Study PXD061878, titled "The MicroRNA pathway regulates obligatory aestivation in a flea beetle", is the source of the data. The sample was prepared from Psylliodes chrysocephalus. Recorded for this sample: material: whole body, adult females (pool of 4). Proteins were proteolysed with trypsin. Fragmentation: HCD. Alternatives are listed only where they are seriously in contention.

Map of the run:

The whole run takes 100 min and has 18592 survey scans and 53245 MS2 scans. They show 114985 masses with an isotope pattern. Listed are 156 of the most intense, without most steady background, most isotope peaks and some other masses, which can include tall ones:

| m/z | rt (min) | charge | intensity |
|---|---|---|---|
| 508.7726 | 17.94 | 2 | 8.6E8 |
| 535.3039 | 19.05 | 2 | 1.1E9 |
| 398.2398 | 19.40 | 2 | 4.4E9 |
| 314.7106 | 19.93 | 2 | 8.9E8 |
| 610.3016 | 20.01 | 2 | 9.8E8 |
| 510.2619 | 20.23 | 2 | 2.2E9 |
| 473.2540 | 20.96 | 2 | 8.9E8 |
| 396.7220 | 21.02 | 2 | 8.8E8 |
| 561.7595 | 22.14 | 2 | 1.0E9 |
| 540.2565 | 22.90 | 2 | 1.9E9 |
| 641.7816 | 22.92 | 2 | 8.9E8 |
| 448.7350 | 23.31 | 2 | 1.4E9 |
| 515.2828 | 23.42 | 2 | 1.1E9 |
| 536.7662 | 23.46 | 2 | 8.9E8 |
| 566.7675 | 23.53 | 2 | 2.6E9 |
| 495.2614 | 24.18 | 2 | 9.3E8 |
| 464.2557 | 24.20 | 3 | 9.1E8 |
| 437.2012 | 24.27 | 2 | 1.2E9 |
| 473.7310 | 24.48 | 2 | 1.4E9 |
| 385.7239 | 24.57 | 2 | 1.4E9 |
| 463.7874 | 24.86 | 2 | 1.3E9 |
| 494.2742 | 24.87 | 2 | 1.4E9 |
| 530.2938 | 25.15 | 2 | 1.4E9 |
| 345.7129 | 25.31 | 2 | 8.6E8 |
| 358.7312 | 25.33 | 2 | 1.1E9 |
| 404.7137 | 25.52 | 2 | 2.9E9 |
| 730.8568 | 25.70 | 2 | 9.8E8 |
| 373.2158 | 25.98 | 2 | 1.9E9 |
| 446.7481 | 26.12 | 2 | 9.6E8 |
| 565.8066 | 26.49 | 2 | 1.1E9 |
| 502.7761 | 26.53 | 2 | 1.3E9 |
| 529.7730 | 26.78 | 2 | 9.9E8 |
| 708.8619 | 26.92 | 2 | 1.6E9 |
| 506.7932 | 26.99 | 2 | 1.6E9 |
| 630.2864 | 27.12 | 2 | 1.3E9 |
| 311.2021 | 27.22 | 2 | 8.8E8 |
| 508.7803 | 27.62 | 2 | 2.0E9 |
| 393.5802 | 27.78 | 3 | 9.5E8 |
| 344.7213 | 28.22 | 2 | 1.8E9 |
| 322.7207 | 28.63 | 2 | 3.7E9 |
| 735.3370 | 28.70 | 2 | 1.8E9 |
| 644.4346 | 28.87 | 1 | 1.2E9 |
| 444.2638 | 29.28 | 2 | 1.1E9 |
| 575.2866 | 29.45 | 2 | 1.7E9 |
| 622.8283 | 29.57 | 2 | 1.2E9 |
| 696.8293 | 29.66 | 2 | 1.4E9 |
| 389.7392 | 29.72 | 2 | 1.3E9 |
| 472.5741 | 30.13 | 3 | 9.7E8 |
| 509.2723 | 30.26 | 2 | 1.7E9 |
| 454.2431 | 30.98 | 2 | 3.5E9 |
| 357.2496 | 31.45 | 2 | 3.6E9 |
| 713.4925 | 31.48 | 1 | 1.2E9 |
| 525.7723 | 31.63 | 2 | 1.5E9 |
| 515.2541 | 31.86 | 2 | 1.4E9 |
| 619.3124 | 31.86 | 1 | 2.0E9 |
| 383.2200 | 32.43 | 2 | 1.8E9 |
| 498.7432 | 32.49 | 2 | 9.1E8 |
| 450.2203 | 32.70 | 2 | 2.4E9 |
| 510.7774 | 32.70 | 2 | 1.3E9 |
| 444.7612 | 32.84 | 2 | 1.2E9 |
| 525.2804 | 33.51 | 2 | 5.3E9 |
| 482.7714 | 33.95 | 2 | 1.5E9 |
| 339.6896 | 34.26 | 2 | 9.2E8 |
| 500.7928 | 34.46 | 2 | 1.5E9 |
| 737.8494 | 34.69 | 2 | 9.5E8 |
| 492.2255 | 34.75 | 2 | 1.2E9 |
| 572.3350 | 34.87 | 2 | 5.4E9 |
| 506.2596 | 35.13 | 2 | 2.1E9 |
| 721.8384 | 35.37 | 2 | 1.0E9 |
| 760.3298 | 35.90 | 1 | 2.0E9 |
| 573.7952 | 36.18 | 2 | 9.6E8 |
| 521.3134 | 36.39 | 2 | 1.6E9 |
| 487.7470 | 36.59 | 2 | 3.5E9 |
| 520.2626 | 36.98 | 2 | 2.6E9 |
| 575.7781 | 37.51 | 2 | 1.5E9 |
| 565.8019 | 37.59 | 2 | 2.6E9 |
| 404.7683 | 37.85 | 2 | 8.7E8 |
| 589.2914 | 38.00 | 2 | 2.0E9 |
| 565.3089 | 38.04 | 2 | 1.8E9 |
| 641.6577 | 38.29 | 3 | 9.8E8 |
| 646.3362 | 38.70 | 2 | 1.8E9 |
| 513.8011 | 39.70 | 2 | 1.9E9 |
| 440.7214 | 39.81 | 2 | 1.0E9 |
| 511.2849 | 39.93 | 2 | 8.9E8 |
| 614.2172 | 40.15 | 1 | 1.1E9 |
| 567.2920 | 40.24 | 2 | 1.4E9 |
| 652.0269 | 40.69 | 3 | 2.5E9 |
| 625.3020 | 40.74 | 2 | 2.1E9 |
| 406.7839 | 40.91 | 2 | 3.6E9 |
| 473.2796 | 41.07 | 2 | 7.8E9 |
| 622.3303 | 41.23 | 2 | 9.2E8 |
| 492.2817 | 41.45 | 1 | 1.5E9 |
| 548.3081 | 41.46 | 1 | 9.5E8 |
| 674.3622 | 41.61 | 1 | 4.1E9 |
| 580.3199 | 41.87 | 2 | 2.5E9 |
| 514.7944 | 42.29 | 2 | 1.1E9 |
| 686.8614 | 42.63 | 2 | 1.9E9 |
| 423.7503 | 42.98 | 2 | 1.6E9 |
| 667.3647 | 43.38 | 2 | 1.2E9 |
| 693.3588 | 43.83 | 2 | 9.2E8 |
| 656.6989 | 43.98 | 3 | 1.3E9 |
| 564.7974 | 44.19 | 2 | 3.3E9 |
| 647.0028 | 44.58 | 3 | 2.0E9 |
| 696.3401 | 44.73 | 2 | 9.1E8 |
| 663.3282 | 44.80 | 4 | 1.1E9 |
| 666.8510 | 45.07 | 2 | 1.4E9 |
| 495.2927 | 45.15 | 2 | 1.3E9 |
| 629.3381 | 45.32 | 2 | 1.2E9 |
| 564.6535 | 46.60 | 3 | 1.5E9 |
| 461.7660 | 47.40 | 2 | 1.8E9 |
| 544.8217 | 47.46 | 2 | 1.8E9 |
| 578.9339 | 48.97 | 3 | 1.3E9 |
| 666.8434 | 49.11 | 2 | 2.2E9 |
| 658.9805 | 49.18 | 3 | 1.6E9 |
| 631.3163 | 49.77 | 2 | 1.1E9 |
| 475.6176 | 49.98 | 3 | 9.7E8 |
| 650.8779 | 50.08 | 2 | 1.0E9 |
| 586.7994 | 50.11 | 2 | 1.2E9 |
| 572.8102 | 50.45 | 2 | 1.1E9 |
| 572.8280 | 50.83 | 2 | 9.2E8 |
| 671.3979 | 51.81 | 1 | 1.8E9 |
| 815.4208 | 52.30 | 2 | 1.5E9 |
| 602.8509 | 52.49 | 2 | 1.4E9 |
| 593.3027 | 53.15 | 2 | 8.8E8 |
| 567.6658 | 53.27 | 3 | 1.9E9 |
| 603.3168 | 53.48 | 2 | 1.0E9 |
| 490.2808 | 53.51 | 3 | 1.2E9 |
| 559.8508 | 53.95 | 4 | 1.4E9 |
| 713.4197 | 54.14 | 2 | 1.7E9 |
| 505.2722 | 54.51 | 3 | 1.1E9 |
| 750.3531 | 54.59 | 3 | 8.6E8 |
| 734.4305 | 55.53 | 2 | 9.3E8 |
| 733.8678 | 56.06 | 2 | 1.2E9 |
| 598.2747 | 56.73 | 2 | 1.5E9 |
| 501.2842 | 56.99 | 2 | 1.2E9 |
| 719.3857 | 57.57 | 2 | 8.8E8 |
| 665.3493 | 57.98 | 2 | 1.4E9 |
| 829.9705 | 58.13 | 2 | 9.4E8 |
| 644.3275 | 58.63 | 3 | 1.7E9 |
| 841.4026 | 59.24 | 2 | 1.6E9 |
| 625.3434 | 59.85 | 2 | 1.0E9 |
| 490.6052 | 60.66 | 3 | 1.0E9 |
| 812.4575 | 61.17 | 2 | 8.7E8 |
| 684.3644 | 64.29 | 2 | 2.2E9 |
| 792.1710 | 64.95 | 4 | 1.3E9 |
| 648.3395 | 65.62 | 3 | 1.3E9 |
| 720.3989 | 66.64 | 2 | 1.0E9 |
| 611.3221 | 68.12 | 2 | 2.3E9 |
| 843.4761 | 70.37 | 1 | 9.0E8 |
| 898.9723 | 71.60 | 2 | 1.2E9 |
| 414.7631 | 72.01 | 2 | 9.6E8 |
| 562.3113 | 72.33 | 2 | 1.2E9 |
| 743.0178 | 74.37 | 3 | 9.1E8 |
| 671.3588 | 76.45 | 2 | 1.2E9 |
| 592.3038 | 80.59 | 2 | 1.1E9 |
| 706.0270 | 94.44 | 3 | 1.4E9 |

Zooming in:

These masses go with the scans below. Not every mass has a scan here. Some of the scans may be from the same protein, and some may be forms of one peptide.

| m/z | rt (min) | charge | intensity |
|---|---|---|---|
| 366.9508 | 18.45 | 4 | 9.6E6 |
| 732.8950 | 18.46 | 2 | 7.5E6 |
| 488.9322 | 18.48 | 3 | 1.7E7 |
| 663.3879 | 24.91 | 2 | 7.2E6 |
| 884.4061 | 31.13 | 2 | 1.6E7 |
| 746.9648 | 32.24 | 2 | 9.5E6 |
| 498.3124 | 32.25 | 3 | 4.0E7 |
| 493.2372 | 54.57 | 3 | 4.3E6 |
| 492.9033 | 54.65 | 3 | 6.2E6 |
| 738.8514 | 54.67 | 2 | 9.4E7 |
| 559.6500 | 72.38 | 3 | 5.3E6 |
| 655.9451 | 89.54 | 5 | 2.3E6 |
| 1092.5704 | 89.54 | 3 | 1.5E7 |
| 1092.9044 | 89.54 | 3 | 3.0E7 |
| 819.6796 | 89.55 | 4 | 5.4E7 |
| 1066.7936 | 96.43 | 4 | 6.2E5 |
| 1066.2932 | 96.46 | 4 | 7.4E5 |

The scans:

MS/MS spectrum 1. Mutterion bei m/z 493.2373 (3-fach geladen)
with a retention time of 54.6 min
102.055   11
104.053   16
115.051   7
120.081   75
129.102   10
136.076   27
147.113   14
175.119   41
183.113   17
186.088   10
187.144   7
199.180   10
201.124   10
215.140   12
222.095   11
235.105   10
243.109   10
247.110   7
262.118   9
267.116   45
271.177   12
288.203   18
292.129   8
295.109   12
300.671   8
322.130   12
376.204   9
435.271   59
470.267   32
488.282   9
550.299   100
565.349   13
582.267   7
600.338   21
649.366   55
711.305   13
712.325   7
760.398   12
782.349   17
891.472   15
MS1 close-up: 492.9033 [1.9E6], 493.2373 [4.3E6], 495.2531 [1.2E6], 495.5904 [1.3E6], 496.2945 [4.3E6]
Sequence: MYSGFGGQVDFIR via the M+1 peak
Probability correct: 99%
From: Acetyl-CoA hydrolase (PSYICH_LOCUS1176, A0A9P0CIF1)
Assigned peaks: imm M 104.053 | internal GG 115.051 | imm F 120.081 | imm Y 136.076 | y1 175.119 | internal GQ 186.088 | internal GGQ 243.109 | internal GFG 262.118 | a2 267.116 | y2-NH3 271.177 | y2 288.203 | internal SGF 292.129 | b2 295.109 | y3 435.271 | y4 550.299 | y5 649.366 | y6-NH3 760.398 | y8 891.472

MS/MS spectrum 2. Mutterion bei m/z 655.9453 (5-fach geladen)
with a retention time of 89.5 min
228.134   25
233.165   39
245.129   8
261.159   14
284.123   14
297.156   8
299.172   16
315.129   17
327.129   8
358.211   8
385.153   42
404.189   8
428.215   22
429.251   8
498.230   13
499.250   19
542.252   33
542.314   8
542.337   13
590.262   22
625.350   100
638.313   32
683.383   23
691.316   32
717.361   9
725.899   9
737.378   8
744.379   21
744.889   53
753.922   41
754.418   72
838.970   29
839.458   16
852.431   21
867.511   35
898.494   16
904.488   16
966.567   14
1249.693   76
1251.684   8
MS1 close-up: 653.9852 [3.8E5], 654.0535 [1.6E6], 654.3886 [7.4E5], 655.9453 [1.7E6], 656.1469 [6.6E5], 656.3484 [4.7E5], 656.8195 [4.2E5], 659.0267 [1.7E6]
Sequence: NIAENLVEDGATLQMGIGSIPDAVLAALTNHK
Probability correct: 90%
From: Acetyl-CoA hydrolase (PSYICH_LOCUS1176, A0A9P0CIF1)
Assigned peaks: b2 228.134 | internal PDA 284.123 | b3 299.172 | internal AEN 315.129 | b4 428.215 | b5 542.252 | y12++ 625.350 | b6-NH3 638.313 | y6 683.383 | b7-NH3 737.378 | y15++ 753.922 | b7 754.418 | y17++ 838.970 | y8 867.511 | y18++ 904.488 | y9 966.567 | y12 1249.693

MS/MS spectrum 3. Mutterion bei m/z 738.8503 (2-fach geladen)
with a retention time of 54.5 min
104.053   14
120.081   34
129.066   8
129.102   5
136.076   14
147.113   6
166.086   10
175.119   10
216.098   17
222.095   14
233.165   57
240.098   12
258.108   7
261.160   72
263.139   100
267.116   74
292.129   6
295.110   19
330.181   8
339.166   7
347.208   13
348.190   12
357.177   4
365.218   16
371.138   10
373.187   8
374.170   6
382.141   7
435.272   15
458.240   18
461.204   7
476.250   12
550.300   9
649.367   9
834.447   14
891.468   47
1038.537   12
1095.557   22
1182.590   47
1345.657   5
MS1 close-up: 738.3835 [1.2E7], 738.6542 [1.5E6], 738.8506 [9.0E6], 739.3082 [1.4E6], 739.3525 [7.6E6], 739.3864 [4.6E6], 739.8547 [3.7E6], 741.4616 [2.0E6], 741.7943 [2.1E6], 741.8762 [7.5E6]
Sequence: MYSGFGGQVDFIR
Probability correct: 99%
From: Acetyl-CoA hydrolase (PSYICH_LOCUS1176, A0A9P0CIF1)
Assigned peaks: imm M 104.053 | imm F 120.081 | imm Y 136.076 | y1 175.119 | internal FI-CO 233.165 | internal FI 261.160 | a2 267.116 | internal SGF 292.129 | b2 295.110 | b3 382.141 | y3 435.272 | y4 550.300 | y5 649.367 | y7 834.447 | y8 891.468 | y9 1038.537 | y10 1095.557 | y11 1182.590 | y12 1345.657

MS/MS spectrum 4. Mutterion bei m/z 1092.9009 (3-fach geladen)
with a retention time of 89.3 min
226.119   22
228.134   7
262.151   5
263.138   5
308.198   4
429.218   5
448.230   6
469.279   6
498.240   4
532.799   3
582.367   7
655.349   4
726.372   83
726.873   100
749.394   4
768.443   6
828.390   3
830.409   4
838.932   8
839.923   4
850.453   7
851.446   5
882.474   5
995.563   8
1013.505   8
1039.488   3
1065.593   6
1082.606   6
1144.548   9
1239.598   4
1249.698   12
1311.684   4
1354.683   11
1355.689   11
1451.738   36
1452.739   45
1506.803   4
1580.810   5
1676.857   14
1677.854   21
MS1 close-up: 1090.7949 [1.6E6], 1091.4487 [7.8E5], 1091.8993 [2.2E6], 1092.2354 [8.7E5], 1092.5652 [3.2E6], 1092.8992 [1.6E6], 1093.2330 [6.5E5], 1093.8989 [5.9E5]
Sequence: NIAENLVEDGATLQMGIGSIPDAVLAALTNHK via the M+1 peak
Probability correct: 15%
Other possibilities: NIAENLVEDGATLQ(deam)MGIGSIPDAVLAALTNHK, 15%
The 1 Da shift has two readings: isotope or deamidation.
From: Acetyl-CoA hydrolase (PSYICH_LOCUS1176, A0A9P0CIF1), if the peptide is right
Assigned peaks (best match): b2 228.134 | b6 655.349 | y12 1249.698 | y15 1506.803

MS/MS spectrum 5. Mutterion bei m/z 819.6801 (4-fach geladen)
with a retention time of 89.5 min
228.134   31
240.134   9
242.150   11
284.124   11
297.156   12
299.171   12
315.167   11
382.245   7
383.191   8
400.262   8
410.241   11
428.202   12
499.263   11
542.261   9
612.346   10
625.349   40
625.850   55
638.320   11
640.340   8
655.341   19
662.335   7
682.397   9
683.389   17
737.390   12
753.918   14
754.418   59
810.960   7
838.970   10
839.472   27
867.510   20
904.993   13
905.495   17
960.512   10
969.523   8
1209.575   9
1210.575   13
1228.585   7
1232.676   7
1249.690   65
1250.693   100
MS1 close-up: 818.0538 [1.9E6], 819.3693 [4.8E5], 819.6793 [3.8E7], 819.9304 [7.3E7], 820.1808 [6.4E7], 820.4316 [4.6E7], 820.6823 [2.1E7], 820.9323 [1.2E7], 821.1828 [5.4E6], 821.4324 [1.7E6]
The same neutral mass as scan 2, in a different charge state and at about the same time. Shared peaks include that scan's b3, b5, y6, y8, y12, y12++, y15++ and y17++.
Sequence: NIAENLVEDGATLQMGIGSIPDAVLAALTNHK
Probability correct: 90%
From: Acetyl-CoA hydrolase (PSYICH_LOCUS1176, A0A9P0CIF1)
Assigned peaks: b2 228.134 | internal LQ 242.150 | internal PDA 284.124 | b3 299.171 | internal GIGS 315.167 | internal PDAV 383.191 | y4 499.263 | b5 542.261 | y5 612.346 | y12++ 625.349 | y12++ isotope 625.850 | b6-NH3 638.320 | b6 655.341 | y6 683.389 | b7-NH3 737.390 | y15++ 753.918 | y17++ 838.970 | y8 867.510 | b12-H2O 1209.575 | b12-H2O isotope 1210.575 | y12 1249.690 | y12 isotope 1250.693

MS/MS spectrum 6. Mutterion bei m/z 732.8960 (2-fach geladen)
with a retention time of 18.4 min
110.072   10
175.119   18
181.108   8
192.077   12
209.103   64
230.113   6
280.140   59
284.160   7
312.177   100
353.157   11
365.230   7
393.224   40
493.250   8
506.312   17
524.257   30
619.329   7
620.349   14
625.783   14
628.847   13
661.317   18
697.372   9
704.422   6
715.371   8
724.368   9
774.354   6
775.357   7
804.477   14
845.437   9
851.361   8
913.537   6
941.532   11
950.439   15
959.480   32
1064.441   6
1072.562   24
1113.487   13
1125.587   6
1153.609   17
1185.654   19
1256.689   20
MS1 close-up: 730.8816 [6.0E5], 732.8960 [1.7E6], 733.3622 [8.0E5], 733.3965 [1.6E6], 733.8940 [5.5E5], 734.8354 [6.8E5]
Sequence: AHALINIAHPDHR
Probability correct: 99%
From: Acetyl-CoA hydrolase (PSYICH_LOCUS1176, A0A9P0CIF1)
Assigned peaks: imm H 110.072 | y1 175.119 | a2 181.108 | b2 209.103 | b3 280.140 | y2 312.177 | a4 365.230 | b4 393.224 | b5 506.312 | y4 524.257 | b6 620.349 | y11++ 628.847 | y5 661.317 | y12++ 697.372 | b8 804.477 | y7 845.437 | a9 913.537 | b9 941.532 | y8 959.480 | y9 1072.562 | b11 1153.609 | y10 1185.654 | y11 1256.689
Likely also present: TNHYVEGGDFGNR [z=2] - b3 353.157 | y4 493.250 | y8 851.361 | y9 950.439

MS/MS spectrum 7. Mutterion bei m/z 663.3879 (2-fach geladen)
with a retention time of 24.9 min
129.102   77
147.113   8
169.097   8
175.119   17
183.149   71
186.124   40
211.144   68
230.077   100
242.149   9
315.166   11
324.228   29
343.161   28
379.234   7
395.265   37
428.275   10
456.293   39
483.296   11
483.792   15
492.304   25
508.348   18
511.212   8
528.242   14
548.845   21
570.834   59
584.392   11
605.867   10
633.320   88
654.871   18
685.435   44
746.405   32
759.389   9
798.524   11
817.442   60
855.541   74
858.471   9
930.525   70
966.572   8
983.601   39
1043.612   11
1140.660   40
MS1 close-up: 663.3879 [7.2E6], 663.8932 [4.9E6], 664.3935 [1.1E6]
Sequence: GKPIIALPSSTNK
Probability correct: 90%
From: Acetyl-CoA hydrolase (PSYICH_LOCUS1176, A0A9P0CIF1)
Assigned peaks: y1-H2O 129.102 | y1 147.113 | b2-NH3 169.097 | b2 186.124 | internal PII 324.228 | b4-NH3 379.234 | internal PIIA 395.265 | internal PIIAL 508.348 | y11++ 570.834 | y6 633.320 | y7 746.405 | y8 817.442 | y9 930.525 | y10 1043.612 | y11 1140.660

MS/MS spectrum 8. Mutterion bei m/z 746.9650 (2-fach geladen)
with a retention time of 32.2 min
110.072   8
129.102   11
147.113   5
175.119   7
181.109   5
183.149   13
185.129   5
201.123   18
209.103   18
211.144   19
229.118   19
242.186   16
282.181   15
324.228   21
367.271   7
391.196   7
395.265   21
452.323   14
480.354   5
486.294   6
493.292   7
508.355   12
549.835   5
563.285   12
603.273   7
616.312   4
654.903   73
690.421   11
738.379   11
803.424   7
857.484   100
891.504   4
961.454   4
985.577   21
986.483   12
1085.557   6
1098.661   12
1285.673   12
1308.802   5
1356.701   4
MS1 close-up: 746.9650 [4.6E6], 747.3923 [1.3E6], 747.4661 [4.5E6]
Sequence: IAPILKPGAGVVTTR
Probability correct: 99%
From: Acetyl-CoA hydrolase (PSYICH_LOCUS1176, A0A9P0CIF1)
Assigned peaks: y1 175.119 | internal PI-CO 183.149 | b2 185.129 | internal VT 201.123 | internal PI 211.144 | internal LK 242.186 | b3 282.181 | internal PIL 324.228 | a4 367.271 | b4 395.265 | internal PILK 452.323 | a5 480.354 | y10++ 493.292 | b5 508.355 | y11++ 549.835 | y13++ 654.903 | y14++ 690.421 | y9 857.484 | y10 985.577 | y11 1098.661 | y13 1308.802

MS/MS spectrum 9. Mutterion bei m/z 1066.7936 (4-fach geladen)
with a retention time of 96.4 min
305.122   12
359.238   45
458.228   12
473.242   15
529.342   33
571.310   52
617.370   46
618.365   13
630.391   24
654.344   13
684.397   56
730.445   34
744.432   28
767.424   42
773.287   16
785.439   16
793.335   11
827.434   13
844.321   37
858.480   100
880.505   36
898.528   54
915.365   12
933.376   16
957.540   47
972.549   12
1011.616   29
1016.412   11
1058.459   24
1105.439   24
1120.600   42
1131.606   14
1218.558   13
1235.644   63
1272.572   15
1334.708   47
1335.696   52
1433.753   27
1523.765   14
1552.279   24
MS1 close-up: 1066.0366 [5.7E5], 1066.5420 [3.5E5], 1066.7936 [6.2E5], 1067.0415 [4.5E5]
Sequence: IVGSFLIGTQDLYDFVDNNPFVEMLVVDYVNNTGIIAR via the M+3 peak
Probability correct: 40%
Other possibilities: IVGSFLIGTQDLYDFVDNN(deam)PFVEMLVVDYVNNTGIIAR via the M+2 peak, 25%; IVGSFLIGTQDLYDFVDN(deam)NPFVEMLVVDYVNNTGIIAR via the M+2 peak, 25%
The 1 Da shift has two readings: isotope or deamidation.
From: Acetyl-CoA hydrolase (PSYICH_LOCUS1176, A0A9P0CIF1)
Assigned peaks (best match): y3 359.238 | internal VEML 473.242 | y5 529.342 | b6 617.370 | y6 630.391 | b7 730.445 | y7 744.432 | y8 858.480 | y9 957.540 | y10 1120.600 | b11 1131.606 | y11 1235.644 | y12 1334.708 | y13 1433.753

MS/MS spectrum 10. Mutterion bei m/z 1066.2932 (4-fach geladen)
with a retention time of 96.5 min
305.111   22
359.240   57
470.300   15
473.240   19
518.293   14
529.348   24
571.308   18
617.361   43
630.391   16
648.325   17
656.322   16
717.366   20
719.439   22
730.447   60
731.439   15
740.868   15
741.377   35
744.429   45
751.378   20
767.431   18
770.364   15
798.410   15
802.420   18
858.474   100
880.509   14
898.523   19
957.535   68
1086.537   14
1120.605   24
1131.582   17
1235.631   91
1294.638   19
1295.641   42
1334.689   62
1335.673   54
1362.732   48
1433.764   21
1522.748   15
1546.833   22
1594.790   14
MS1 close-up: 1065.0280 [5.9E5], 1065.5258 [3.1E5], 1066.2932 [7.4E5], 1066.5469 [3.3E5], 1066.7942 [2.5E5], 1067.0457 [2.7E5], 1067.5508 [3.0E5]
Sequence: IVGSFLIGTQDLYDFVDNNPFVEMLVVDYVNNTGIIAR via the M+1 peak
Probability correct: 70%
Other possibilities: IVGSFLIGTQDLYDFVDNN(deam)PFVEMLVVDYVNNTGIIAR, 10%; IVGSFLIGTQDLYDFVDN(deam)NPFVEMLVVDYVNNTGIIAR, 10%
The 1 Da shift has two readings: isotope or deamidation.
From: Acetyl-CoA hydrolase (PSYICH_LOCUS1176, A0A9P0CIF1)
Assigned peaks (best match): y3 359.240 | internal VEML 473.240 | y5 529.348 | b6 617.361 | y6 630.391 | b7 730.447 | y7 744.429 | y8 858.474 | y9 957.535 | y10 1120.605 | b11 1131.582 | y11 1235.631 | y12 1334.689 | y13 1433.764 | b14 1522.748 | y14 1546.833

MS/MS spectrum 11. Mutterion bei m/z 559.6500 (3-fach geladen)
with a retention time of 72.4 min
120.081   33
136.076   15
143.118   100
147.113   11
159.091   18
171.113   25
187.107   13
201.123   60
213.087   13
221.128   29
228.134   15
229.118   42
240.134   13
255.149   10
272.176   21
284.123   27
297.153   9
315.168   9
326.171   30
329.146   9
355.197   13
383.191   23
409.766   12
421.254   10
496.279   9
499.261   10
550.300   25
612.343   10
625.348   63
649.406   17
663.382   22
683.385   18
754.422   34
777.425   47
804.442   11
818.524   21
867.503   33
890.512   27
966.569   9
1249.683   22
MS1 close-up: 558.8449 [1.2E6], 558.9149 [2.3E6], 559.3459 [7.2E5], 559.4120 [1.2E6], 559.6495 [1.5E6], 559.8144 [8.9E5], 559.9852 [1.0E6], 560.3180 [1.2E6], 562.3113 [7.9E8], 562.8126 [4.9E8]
Compared with scan 2, this peptide measures about 1598.76 Da lighter. Shared peaks include that scan's y6, y8, y9, y12 and y12++.
Sequence: GIGSIPDAVLAALTNHK
Probability correct: 99%
From: Acetyl-CoA hydrolase (PSYICH_LOCUS1176, A0A9P0CIF1)
Assigned peaks: a2 143.118 | y1 147.113 | b2 171.113 | b3 228.134 | internal PDA 284.123 | b4-H2O 297.153 | b4 315.168 | internal IPD 326.171 | internal GSIP 355.197 | internal PDAV 383.191 | internal PDAVL 496.279 | y4 499.261 | y5 612.343 | y12++ 625.348 | y6 683.385 | y7 754.422 | y8 867.503 | y9 966.569 | y12 1249.683

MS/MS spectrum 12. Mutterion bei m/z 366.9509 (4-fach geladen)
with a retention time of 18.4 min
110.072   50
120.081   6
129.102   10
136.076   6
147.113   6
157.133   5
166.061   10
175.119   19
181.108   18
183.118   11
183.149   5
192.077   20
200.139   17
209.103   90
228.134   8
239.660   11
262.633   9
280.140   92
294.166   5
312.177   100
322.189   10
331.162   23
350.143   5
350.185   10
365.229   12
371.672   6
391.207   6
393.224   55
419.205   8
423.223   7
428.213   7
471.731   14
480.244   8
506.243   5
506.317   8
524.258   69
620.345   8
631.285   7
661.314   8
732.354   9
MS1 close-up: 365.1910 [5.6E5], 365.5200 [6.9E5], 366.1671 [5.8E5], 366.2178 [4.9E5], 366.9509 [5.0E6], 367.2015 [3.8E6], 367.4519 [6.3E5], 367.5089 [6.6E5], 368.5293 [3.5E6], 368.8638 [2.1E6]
Same neutral mass as scan 6, at another charge and at about the same time. The peaks in common include that scan's b2, b3, b4, b6, y1, y2, y4 and y5.
Sequence: AHALINIAHPDHR
Probability correct: 99%
From: Acetyl-CoA hydrolase (PSYICH_LOCUS1176, A0A9P0CIF1)
Assigned peaks: imm H 110.072 | y1 175.119 | a2 181.108 | internal IN-CO 200.139 | b2 209.103 | internal IN 228.134 | y4++ 262.633 | b3 280.140 | y2-H2O 294.166 | y2 312.177 | internal HAL 322.189 | y5++ 331.162 | internal HPD 350.143 | a4 365.229 | b4 393.224 | y7++ 423.223 | y8-NH3++ 471.731 | y8++ 480.244 | y4-H2O 506.243 | y4 524.258 | b6 620.345 | y5 661.314 | y6 732.354

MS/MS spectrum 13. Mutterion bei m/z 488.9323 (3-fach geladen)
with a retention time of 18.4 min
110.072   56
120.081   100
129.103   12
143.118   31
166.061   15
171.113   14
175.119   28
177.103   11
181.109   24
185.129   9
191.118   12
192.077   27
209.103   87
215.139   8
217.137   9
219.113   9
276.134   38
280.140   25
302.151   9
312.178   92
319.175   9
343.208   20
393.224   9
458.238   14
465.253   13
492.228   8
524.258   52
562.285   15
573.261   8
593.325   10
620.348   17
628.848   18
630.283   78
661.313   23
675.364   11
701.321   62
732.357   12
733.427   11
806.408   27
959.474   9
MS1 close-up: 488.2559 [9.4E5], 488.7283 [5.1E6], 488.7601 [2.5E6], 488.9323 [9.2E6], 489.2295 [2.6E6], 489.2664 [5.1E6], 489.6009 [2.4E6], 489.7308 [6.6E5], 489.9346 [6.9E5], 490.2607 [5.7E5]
Same neutral mass as scan 12, in a different charge state and at about the same time. Recurring here: scan 12's b3, b4, b6, y1, y2, y4, y5 and y6.
Sequence: AHALINIAHPDHR
Probability correct: 99%
From: Acetyl-CoA hydrolase (PSYICH_LOCUS1176, A0A9P0CIF1)
Assigned peaks: imm H 110.072 | y1 175.119 | a2 181.109 | internal AL 185.129 | b2 209.103 | b3 280.140 | y2 312.178 | b4 393.224 | y12+++ 465.253 | y4 524.258 | y10++ 593.325 | b6 620.348 | y11++ 628.848 | y5 661.313 | y6 732.357 | b7 733.427 | y8 959.474

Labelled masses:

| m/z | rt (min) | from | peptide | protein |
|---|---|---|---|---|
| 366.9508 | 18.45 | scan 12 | AHALINIAHPDHR | Acetyl-CoA hydrolase (A0A9P0CIF1) |
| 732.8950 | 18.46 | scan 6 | AHALINIAHPDHR | Acetyl-CoA hydrolase (A0A9P0CIF1) |
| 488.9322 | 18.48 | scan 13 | AHALINIAHPDHR | Acetyl-CoA hydrolase (A0A9P0CIF1) |
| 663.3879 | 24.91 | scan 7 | GKPIIALPSSTNK | Acetyl-CoA hydrolase (A0A9P0CIF1) |
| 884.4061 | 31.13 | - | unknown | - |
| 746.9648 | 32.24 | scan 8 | IAPILKPGAGVVTTR | Acetyl-CoA hydrolase (A0A9P0CIF1) |
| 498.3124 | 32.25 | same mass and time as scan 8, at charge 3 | IAPILKPGAGVVTTR | Acetyl-CoA hydrolase (A0A9P0CIF1) |
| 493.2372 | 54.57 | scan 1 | MYSGFGGQVDFIR via the M+1 peak | Acetyl-CoA hydrolase (A0A9P0CIF1) |
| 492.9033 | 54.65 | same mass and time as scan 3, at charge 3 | MYSGFGGQVDFIR | Acetyl-CoA hydrolase (A0A9P0CIF1) |
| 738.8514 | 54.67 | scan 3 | MYSGFGGQVDFIR | Acetyl-CoA hydrolase (A0A9P0CIF1) |
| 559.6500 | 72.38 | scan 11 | GIGSIPDAVLAALTNHK | Acetyl-CoA hydrolase (A0A9P0CIF1) |
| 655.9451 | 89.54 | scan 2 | NIAENLVEDGATLQMGIGSIPDAVLAALTNHK | Acetyl-CoA hydrolase (A0A9P0CIF1) |
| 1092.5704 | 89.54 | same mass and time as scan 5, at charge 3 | NIAENLVEDGATLQMGIGSIPDAVLAALTNHK | Acetyl-CoA hydrolase (A0A9P0CIF1) |
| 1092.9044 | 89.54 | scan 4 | NIAENLVEDGATLQMGIGSIPDAVLAALTNHK via the M+1 peak (only a guess) | Acetyl-CoA hydrolase (A0A9P0CIF1), if the peptide is right |
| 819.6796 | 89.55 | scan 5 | NIAENLVEDGATLQMGIGSIPDAVLAALTNHK | Acetyl-CoA hydrolase (A0A9P0CIF1) |
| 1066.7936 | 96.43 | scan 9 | IVGSFLIGTQDLYDFVDNNPFVEMLVVDYVNNTGIIAR via the M+3 peak (uncertain) | Acetyl-CoA hydrolase (A0A9P0CIF1) |
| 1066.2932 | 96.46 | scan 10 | IVGSFLIGTQDLYDFVDNNPFVEMLVVDYVNNTGIIAR via the M+1 peak (uncertain) | Acetyl-CoA hydrolase (A0A9P0CIF1) |

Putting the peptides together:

- Scans 1, 2, 3, 5, 6, 7, 8, 9, 10, 11, 12 and 13: 7 peptides of Acetyl-CoA hydrolase (PSYICH_LOCUS1176, A0A9P0CIF1). These scans cover residues 239-270, 304-341, 369-381, 391-403, 408-422 and 446-458 of its 475 residues. Scan 4 may belong here too.